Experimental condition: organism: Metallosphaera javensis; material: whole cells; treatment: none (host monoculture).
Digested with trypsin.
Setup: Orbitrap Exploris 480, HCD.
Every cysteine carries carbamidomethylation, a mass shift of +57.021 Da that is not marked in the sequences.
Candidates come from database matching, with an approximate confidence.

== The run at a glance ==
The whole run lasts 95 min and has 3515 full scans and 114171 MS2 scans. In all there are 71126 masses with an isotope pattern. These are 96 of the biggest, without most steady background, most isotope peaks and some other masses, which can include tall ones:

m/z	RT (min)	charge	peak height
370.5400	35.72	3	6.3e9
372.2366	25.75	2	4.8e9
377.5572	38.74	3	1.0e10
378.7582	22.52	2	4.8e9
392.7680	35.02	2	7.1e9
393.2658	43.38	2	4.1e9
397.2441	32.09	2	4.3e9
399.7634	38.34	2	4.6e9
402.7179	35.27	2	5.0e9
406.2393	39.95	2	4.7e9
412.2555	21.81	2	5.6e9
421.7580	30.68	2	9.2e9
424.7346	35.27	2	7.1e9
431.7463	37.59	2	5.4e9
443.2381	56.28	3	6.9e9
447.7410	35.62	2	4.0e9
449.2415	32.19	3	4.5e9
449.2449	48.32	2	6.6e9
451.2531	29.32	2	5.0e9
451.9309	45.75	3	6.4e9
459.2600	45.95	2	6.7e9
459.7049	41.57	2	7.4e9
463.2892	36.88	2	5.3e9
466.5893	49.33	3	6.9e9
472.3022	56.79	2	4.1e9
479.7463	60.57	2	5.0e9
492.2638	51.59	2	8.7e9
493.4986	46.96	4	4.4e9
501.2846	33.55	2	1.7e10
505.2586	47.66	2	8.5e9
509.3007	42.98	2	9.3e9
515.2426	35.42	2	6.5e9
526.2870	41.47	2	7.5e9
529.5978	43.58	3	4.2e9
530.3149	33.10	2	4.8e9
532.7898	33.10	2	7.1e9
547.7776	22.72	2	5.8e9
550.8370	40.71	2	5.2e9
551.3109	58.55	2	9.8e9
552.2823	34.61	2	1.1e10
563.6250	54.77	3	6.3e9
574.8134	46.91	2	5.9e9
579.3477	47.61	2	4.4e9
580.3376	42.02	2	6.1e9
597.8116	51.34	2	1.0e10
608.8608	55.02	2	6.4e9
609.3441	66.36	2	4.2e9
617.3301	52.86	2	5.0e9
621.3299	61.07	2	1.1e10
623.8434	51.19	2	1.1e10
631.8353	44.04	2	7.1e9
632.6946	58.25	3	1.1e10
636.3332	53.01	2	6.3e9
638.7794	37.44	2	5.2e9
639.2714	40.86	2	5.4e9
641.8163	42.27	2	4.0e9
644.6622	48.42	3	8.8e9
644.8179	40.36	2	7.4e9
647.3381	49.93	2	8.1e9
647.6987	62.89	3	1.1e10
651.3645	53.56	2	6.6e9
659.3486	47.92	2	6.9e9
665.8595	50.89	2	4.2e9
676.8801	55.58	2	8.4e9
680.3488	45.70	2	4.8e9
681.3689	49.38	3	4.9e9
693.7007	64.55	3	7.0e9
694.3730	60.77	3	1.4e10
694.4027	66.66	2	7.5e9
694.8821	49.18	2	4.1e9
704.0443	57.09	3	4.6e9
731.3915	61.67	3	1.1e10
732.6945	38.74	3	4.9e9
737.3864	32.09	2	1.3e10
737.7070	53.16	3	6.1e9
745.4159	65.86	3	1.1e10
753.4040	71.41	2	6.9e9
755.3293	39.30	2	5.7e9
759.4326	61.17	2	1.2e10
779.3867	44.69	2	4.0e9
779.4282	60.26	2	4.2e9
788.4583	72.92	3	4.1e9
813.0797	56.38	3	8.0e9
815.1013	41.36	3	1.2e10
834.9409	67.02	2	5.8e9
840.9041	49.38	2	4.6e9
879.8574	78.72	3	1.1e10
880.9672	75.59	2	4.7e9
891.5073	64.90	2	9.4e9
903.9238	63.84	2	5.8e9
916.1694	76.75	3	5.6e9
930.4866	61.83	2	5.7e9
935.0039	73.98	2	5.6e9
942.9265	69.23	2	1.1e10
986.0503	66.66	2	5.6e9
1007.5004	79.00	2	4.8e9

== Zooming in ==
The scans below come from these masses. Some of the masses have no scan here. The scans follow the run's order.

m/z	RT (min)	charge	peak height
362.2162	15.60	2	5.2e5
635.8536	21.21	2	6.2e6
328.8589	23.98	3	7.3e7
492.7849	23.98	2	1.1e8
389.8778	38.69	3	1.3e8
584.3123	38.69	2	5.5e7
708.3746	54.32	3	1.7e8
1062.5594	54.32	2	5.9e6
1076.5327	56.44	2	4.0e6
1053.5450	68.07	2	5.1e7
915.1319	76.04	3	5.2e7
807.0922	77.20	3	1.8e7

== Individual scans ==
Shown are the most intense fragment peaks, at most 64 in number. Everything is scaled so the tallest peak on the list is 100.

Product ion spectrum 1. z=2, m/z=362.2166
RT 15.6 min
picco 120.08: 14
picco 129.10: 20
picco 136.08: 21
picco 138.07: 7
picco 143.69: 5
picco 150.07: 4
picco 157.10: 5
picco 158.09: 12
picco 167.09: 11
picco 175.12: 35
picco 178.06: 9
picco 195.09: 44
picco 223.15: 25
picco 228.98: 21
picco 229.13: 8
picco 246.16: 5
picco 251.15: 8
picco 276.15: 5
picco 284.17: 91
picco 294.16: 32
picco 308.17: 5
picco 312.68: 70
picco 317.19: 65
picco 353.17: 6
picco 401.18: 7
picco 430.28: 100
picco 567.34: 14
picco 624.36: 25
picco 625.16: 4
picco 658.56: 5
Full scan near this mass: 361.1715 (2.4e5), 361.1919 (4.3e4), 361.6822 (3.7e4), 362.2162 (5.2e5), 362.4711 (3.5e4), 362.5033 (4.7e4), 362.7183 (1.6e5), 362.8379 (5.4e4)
Ions assigned:
a2: 129.10
b2: 157.10
y1-NH3: 158.09
int GH-CO: 167.09
y1: 175.12
int GH: 195.09
int HI-CO: 223.15
y2-NH3: 229.13
y2: 246.16
int HI: 251.15
b3-H2O: 276.15
y5++: 284.17
b3: 294.16
int GHI: 308.17
y6++: 312.68
y3: 317.19
y4: 430.28
y5: 567.34
y6: 624.36
ID: VGHIAAR [0.99]

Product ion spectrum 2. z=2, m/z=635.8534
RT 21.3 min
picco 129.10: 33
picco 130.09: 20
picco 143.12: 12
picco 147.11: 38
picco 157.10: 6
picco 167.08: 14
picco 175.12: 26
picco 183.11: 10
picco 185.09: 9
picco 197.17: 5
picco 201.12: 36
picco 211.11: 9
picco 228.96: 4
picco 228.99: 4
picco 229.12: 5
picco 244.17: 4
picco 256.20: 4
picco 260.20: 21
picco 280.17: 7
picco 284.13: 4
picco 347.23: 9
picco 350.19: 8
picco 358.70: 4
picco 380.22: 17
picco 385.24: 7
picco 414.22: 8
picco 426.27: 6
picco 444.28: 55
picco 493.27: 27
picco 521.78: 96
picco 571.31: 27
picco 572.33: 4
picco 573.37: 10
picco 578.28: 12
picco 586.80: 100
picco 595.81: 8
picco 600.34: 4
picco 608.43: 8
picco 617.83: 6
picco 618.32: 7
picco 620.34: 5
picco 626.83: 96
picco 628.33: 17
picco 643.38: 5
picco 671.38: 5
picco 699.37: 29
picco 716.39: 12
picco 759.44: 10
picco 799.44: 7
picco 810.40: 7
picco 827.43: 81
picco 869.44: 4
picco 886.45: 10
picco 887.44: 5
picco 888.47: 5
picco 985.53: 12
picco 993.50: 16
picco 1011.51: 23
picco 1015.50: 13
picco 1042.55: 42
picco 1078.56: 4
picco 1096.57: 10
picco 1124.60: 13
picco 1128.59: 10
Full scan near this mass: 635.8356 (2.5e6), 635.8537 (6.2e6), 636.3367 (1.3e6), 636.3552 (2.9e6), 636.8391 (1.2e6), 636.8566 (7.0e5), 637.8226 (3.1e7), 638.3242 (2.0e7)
Ions assigned:
y1-H2O: 129.10
y1-NH3: 130.09
y1: 147.11
b2: 256.20
y2: 260.20
y3: 347.23
b6++: 350.19
b3: 385.24
b7++: 414.22
y4-H2O: 426.27
y4: 444.28
y5: 572.33
a5: 600.34
b5: 628.33
y6: 643.38
a6: 671.38
b6: 699.37
a7: 799.44
b7-NH3: 810.40
b7: 827.43
y8-NH3: 869.44
y8: 886.45
b9-H2O: 993.50
b9: 1011.51
y9: 1015.50
b10: 1124.60
y10: 1128.59
ID: K(+14.02)LENEAQPSLK [0.90]

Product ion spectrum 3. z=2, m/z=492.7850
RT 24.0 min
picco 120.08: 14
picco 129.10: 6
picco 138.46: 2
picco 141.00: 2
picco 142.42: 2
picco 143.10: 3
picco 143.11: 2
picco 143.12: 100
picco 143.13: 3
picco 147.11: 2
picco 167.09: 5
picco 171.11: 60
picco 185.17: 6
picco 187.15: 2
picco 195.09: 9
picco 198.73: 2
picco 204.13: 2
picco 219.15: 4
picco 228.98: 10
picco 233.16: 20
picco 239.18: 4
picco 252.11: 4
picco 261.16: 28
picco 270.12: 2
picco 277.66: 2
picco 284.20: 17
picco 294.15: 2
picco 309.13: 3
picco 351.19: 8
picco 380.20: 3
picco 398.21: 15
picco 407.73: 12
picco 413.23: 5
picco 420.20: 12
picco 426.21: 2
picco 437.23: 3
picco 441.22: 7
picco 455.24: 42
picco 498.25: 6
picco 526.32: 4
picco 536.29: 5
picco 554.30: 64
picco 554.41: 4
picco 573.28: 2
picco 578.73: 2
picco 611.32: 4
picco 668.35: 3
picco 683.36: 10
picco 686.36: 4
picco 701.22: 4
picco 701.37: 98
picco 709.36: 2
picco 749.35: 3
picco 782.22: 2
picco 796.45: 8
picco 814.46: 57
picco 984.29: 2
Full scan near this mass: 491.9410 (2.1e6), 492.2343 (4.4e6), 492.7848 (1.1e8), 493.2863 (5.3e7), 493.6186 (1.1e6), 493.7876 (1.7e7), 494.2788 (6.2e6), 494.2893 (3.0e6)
Ions assigned:
Imm-F: 120.08
y1-H2O: 129.10
y1: 147.11
y2: 204.13
y3: 261.16
b3: 294.15
a4: 413.23
b4: 441.22
b6: 611.32
ID: VHGFAVLGGK [0.90]

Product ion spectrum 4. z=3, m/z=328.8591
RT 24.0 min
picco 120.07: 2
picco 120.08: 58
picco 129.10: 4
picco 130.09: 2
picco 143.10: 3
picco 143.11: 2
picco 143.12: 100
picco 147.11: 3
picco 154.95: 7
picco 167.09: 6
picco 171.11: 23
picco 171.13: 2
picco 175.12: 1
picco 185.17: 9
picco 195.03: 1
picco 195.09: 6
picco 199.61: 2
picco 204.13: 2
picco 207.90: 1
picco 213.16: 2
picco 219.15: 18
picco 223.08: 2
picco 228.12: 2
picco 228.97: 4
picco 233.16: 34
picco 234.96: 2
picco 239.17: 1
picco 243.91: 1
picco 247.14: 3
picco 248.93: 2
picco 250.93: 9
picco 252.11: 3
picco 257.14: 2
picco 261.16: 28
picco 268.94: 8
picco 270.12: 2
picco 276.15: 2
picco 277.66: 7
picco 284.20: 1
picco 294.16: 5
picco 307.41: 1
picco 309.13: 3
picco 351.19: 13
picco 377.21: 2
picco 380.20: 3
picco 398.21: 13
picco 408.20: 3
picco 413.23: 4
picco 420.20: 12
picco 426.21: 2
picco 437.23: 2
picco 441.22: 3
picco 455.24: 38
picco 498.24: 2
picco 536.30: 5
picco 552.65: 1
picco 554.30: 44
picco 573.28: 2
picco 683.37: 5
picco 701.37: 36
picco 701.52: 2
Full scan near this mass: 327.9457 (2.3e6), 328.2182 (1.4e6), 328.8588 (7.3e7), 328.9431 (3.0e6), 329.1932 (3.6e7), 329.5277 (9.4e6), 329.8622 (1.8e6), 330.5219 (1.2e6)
The same neutral mass as scan 3, in a different charge state and at about the same time. Recurring here: scan 3's b3, b4, y1, y2 and y3.
Ions assigned:
Imm-F: 120.08
y1-H2O: 129.10
y1-NH3: 130.09
y1: 147.11
y2: 204.13
y3: 261.16
b3-H2O: 276.15
b3: 294.16
a4: 413.23
b4: 441.22
ID: VHGFAVLGGK [0.90]

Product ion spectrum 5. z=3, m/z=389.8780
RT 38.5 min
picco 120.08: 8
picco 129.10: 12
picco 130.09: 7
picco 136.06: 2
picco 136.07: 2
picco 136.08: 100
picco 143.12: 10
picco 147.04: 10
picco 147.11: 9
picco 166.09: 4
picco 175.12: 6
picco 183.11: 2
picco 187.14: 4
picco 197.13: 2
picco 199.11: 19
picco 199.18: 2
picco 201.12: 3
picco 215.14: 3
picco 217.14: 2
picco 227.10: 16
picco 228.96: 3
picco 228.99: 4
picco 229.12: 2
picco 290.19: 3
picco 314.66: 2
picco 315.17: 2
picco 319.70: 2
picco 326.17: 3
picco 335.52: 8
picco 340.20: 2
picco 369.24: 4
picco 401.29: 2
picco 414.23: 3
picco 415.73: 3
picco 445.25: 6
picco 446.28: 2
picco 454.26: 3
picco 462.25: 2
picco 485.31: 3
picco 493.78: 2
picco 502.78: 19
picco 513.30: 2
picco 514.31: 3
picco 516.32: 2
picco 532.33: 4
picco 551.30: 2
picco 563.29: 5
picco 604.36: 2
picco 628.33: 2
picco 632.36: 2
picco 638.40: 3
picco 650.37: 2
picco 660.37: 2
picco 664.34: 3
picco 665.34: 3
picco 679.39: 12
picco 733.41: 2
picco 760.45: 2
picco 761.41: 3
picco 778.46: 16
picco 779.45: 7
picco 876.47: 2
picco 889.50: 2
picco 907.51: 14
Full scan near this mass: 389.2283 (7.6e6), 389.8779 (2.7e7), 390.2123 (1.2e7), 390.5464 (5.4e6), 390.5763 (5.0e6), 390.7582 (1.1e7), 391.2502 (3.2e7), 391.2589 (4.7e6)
Ions assigned:
Imm-F: 120.08
y1-H2O: 129.10
y1-NH3: 130.09
Imm-Y: 136.08
y1: 147.11
int PE-CO: 199.11
int EV-CO: 201.12
int PE: 227.10
int EV: 229.12
int FK(+14.02): 290.19
int PEV: 326.17
y8+++: 335.52
y5++: 340.20
y7-H2O++: 445.25
int VFK(+14.02)G: 446.28
y7++: 454.26
y8-H2O++: 493.78
y8++: 502.78
y4: 532.33
y5: 679.39
y6: 778.46
y7-H2O: 889.50
y7: 907.51
ID: YPEVFK(+14.02)GWK [0.85]; else another sequence or form [0.15]

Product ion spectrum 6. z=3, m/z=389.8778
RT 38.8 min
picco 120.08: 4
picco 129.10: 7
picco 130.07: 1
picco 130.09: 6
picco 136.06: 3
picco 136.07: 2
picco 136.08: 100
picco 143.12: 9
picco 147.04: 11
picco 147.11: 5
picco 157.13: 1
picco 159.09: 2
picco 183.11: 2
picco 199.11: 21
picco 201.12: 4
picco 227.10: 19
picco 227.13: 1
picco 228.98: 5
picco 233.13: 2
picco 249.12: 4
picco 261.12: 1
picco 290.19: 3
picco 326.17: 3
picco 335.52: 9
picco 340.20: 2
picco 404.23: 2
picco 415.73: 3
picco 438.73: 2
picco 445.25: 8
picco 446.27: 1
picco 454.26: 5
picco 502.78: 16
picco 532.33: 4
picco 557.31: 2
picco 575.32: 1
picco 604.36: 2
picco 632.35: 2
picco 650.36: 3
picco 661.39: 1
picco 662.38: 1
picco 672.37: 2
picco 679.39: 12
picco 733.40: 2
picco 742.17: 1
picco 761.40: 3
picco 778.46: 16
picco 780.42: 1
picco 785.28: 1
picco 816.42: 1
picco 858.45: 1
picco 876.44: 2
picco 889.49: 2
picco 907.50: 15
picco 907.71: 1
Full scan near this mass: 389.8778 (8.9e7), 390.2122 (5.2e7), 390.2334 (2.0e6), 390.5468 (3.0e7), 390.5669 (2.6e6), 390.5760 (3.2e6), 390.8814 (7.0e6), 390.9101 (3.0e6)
Ions assigned:
Imm-F: 120.08
y1-H2O: 129.10
y1-NH3: 130.09
Imm-Y: 136.08
y1: 147.11
Imm-W: 159.09
int PE-CO: 199.11
int PE: 227.10
a2: 233.13
b2: 261.12
int FK(+14.02): 290.19
int PEV: 326.17
y8+++: 335.52
y5++: 340.20
y7-H2O++: 445.25
y7++: 454.26
y8++: 502.78
y4: 532.33
int PEVFK(+14.02)G: 672.37
y5: 679.39
y6: 778.46
y7-H2O: 889.49
y7: 907.50
ID: YPEVFK(+14.02)GWK [0.45]; else another sequence or form [0.55]

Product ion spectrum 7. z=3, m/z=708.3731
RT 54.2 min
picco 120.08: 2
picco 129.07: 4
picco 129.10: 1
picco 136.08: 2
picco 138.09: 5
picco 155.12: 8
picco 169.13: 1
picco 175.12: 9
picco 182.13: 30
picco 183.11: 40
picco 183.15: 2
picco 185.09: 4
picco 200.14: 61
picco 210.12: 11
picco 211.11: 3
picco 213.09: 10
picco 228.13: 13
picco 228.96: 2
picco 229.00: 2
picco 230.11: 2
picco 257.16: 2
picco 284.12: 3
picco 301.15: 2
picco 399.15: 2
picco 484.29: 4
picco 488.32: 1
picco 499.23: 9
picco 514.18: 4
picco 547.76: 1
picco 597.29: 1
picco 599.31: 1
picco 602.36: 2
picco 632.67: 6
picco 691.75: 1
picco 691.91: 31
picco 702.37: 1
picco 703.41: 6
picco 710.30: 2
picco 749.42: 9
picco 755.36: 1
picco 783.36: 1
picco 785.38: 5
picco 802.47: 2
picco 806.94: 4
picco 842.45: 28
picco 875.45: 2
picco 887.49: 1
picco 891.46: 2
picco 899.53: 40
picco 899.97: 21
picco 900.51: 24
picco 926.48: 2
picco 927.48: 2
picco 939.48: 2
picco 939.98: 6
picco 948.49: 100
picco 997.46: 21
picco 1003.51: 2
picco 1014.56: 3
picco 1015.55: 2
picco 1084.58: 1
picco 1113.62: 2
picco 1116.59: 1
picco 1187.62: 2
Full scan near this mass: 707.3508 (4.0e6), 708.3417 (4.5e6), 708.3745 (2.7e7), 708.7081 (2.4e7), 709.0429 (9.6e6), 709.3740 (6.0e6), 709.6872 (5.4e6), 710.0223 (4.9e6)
Ions assigned:
y1: 175.12
int PD-CO: 185.09
a2: 200.14
b2-H2O: 210.12
b2-NH3: 211.11
int PD: 213.09
b2: 228.13
y2-NH3: 257.16
int PDA: 284.12
int PDAD: 399.15
int DLRV: 484.29
y4: 488.32
int PDADD: 514.18
y5: 602.36
y17+++: 632.67
y12++: 691.91
prec-H2O+++: 702.37
y6: 703.41
y13++: 749.42
y7: 802.47
y14++: 806.94
y15++: 842.45
y16-NH3++: 891.46
y8: 899.53
y16++: 899.97
y17-H2O++: 939.48
y17-NH3++: 939.98
y17++: 948.49
y9: 1014.56
y10: 1113.62
ID: QVPDADDLRVDPVTNTLVR [0.99]
Probably co-isolated: TQAIQDILEETR, charge 2, m/z 708.87; its peaks: b2 230.11, b3 301.15, y7 875.45, y8 1003.51, y9 1116.59, y10 1187.62

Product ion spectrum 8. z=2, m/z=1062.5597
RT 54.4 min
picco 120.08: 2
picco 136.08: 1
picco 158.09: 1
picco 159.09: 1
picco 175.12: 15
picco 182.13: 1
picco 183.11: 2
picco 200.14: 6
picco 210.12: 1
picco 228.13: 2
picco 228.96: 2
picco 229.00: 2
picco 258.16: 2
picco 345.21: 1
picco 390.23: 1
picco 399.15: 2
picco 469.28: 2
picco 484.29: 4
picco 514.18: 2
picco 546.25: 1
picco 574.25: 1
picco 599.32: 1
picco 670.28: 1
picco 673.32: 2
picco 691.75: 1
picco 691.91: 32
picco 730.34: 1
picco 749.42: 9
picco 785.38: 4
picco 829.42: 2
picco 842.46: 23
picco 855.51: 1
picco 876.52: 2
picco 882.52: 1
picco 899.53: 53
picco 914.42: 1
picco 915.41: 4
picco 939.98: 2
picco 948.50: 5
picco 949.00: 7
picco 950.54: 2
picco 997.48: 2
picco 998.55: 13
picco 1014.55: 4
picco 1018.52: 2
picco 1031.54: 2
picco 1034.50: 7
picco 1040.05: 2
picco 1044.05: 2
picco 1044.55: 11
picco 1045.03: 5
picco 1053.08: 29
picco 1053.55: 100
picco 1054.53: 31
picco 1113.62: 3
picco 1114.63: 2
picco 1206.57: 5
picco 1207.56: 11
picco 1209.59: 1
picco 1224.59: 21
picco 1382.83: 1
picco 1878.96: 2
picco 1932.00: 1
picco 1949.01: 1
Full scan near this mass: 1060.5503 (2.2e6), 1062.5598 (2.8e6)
Ions assigned:
y1-NH3: 158.09
y1: 175.12
a2: 200.14
b2-H2O: 210.12
b2: 228.13
int PDAD: 399.15
int DLRV: 484.29
int PDADD: 514.18
y12++: 691.91
y13++: 749.42
y15++: 842.46
y8: 899.53
y17-NH3++: 939.98
y17++: 948.50
y17++ isotope: 949.00
y9: 1014.55
prec-NH3++: 1053.55
y10: 1113.62
b11-H2O: 1206.57
b11-NH3: 1207.56
b11: 1224.59
y17-NH3: 1878.96
b18: 1949.01
ID: QVPDADDLRVDPVTNTLVR isolated at M+1 [0.90]

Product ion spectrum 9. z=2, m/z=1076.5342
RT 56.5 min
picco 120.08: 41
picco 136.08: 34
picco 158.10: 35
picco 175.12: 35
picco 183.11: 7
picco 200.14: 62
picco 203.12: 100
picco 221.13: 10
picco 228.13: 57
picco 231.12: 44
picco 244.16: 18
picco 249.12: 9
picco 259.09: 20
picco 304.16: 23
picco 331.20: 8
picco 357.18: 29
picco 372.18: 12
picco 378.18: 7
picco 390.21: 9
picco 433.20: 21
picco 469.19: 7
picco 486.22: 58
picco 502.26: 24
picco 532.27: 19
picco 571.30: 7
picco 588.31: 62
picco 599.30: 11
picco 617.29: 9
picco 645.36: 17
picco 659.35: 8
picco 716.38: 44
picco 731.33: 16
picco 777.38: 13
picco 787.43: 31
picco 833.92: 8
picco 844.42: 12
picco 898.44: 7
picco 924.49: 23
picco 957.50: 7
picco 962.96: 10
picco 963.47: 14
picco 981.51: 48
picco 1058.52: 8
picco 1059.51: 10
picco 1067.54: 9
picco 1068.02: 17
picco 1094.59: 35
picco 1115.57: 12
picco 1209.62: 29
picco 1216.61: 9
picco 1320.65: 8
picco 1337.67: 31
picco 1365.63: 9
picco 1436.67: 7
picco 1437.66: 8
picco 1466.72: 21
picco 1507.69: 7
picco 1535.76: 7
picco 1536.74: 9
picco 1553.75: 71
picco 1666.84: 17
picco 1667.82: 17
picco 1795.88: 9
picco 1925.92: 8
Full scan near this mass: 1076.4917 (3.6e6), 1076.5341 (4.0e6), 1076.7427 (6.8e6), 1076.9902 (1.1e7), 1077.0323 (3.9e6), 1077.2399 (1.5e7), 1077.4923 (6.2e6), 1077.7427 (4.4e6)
Ions assigned:
y1: 175.12
a2: 200.14
b2: 228.13
int EE: 259.09
y2: 304.16
b3: 357.18
int IEE: 372.18
y3: 433.20
b4-NH3: 469.19
b4: 486.22
y4: 532.27
b5: 599.30
y5: 645.36
y14++: 777.38
y7: 787.43
y15++: 833.92
y16++: 898.44
y8: 924.49
y17++: 962.96
y17++ isotope: 963.47
y9: 981.51
prec-NH3++: 1068.02
y10: 1094.59
y11: 1209.62
y12-NH3: 1320.65
y12: 1337.67
b12: 1365.63
b13: 1436.67
b13 isotope: 1437.66
y13: 1466.72
b14: 1507.69
y14: 1553.75
y15: 1666.84
y16: 1795.88
ID: NIEEISEQDLGHAALVEER [0.99]

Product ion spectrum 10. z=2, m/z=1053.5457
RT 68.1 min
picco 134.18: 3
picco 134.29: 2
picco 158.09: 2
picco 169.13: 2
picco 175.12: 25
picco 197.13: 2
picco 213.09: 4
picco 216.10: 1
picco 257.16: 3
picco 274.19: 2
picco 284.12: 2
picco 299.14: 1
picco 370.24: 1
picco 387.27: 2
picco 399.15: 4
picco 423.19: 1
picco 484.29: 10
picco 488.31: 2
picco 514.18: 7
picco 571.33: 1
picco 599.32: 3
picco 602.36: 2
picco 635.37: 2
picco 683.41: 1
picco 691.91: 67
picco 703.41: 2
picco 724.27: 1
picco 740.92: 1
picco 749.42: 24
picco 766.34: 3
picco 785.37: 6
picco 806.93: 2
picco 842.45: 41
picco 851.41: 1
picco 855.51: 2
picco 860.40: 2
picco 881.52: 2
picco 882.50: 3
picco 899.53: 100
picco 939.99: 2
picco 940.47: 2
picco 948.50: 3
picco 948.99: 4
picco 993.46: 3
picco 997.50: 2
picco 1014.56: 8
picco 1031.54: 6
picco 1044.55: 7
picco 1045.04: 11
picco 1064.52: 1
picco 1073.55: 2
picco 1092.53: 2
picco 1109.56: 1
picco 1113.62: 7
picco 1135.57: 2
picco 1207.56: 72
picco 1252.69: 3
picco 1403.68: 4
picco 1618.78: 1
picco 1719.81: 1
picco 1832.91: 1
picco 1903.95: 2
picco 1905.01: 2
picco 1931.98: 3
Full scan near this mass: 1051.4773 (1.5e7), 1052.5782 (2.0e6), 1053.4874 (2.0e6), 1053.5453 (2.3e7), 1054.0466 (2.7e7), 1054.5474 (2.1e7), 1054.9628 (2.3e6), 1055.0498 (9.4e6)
Against scan 7, this peptide measures about 17.02 Da lighter. The peaks in common include that scan's y8, y9, y10, y12++, y13++, y14++, y15++ and y17++.
Ions assigned:
y1-NH3: 158.09
int VP-CO: 169.13
y1: 175.12
int VP: 197.13
int PD: 213.09
int TN: 216.10
y2-NH3: 257.16
y2: 274.19
int PDA: 284.12
y3-NH3: 370.24
y3: 387.27
int PDAD: 399.15
b4: 423.19
int DLRV: 484.29
y4: 488.31
int PDADD: 514.18
y5: 602.36
y11++: 635.37
y12++: 691.91
y6: 703.41
y13-NH3++: 740.92
y13++: 749.42
y14++: 806.93
y15++: 842.45
b16-H2O++: 851.41
b16++: 860.40
y8-H2O: 881.52
y8-NH3: 882.50
y8: 899.53
y17-NH3++: 939.99
y17++: 948.50
y17++ isotope: 948.99
b9: 993.46
y9: 1014.56
prec-H2O++: 1044.55
prec-NH3++: 1045.04
b10: 1092.53
y10: 1113.62
b11: 1207.56
y11-NH3: 1252.69
b13: 1403.68
b15: 1618.78
b16: 1719.81
b17: 1832.91
b18: 1931.98
ID: (-17.03)-QVPDADDLRVDPVTNTLVR [0.99]

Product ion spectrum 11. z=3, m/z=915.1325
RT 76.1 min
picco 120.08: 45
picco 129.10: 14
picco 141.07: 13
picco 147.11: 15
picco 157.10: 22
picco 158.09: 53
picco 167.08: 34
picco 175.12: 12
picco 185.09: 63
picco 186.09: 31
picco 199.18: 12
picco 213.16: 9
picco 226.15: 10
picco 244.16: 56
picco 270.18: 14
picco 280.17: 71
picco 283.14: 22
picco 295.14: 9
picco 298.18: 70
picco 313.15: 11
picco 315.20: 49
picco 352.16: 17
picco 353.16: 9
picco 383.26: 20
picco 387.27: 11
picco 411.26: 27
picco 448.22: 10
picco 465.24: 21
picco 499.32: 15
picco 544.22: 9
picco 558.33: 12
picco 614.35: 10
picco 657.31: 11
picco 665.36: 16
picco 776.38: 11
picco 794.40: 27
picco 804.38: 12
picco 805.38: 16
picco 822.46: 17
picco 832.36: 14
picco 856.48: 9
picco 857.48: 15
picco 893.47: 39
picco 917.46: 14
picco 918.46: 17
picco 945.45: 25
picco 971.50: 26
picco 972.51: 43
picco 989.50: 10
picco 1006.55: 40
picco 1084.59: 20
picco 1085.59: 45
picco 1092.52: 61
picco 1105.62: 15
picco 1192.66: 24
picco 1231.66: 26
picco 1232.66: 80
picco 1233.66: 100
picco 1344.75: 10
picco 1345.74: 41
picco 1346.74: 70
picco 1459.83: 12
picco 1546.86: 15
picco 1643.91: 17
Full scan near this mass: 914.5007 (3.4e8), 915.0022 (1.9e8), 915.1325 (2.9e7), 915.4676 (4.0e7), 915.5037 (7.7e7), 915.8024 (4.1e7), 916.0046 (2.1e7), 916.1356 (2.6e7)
Ions assigned:
Imm-F: 120.08
y1-NH3: 158.09
y1: 175.12
int PTN-H2O: 295.14
int PTN: 313.15
y3: 387.27
int NFSV: 448.22
y5: 665.36
b14++: 776.38
y6: 794.40
a8: 804.38
b8: 832.36
y7: 893.47
b9: 945.45
y8: 1006.55
b10: 1092.52
y9: 1105.62
y10: 1192.66
ID: KGTESDVDLFPTNFSVLVEYDVLR [0.90]
Probably co-isolated: NAPSIIFIDEIDAIAPK, charge 2, m/z 914.00; its peaks: y1 147.11, b2 186.09, y2 244.16, b3 283.14, y3 315.20, y5 499.32, y6 614.35, y8 856.48, y9 971.50, y10 1084.59, y11 1231.66, y12 1344.75

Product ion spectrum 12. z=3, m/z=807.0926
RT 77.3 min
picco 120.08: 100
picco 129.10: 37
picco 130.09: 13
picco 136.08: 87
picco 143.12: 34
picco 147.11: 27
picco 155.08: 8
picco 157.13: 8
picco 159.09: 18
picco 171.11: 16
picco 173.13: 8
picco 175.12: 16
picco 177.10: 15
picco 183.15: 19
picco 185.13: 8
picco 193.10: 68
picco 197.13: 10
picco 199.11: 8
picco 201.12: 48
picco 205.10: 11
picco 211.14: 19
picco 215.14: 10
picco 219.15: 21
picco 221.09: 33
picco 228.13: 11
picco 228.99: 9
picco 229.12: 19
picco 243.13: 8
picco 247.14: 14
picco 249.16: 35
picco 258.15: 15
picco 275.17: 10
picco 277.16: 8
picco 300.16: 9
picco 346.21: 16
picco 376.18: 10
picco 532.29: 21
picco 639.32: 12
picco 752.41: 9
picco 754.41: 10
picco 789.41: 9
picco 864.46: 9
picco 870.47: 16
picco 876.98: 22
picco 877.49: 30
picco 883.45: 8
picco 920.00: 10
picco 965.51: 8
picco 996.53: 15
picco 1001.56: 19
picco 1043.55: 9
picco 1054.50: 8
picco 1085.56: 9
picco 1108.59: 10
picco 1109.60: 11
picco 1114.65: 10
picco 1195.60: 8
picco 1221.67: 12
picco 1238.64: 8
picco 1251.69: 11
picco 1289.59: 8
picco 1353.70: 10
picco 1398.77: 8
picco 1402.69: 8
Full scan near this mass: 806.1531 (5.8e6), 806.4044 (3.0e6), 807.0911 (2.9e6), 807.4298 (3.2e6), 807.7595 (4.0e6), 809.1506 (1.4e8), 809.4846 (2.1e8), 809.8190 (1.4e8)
Ions assigned:
Imm-F: 120.08
y1-H2O: 129.10
y1-NH3: 130.09
Imm-Y: 136.08
int LG-CO: 143.12
y1: 147.11
Imm-W: 159.09
int LG: 171.11
int GF-CO: 177.10
a2: 193.10
int GF: 205.10
b2: 221.09
int YL-CO: 249.16
y2-NH3: 258.15
y2: 275.17
int YL: 277.16
y3: 346.21
y4: 532.29
int PSGLFH: 639.32
y15++: 876.98
y15++ isotope: 877.49
y8: 1001.56
y18++: 1043.55
y9: 1114.65
y11: 1398.77
ID: GYLGFEPSGLFHIGWLIWAQK [0.99]

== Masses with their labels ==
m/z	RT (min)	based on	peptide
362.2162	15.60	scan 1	VGHIAAR
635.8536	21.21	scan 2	K(+14.02)LENEAQPSLK
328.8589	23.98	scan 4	VHGFAVLGGK
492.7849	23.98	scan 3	VHGFAVLGGK
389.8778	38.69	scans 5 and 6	YPEVFK(+14.02)GWK
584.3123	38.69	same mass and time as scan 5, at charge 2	YPEVFK(+14.02)GWK
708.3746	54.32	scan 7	QVPDADDLRVDPVTNTLVR
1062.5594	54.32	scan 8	QVPDADDLRVDPVTNTLVR isolated at M+1
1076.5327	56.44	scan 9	NIEEISEQDLGHAALVEER
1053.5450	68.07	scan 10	(-17.03)-QVPDADDLRVDPVTNTLVR
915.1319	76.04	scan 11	KGTESDVDLFPTNFSVLVEYDVLR
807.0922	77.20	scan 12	GYLGFEPSGLFHIGWLIWAQK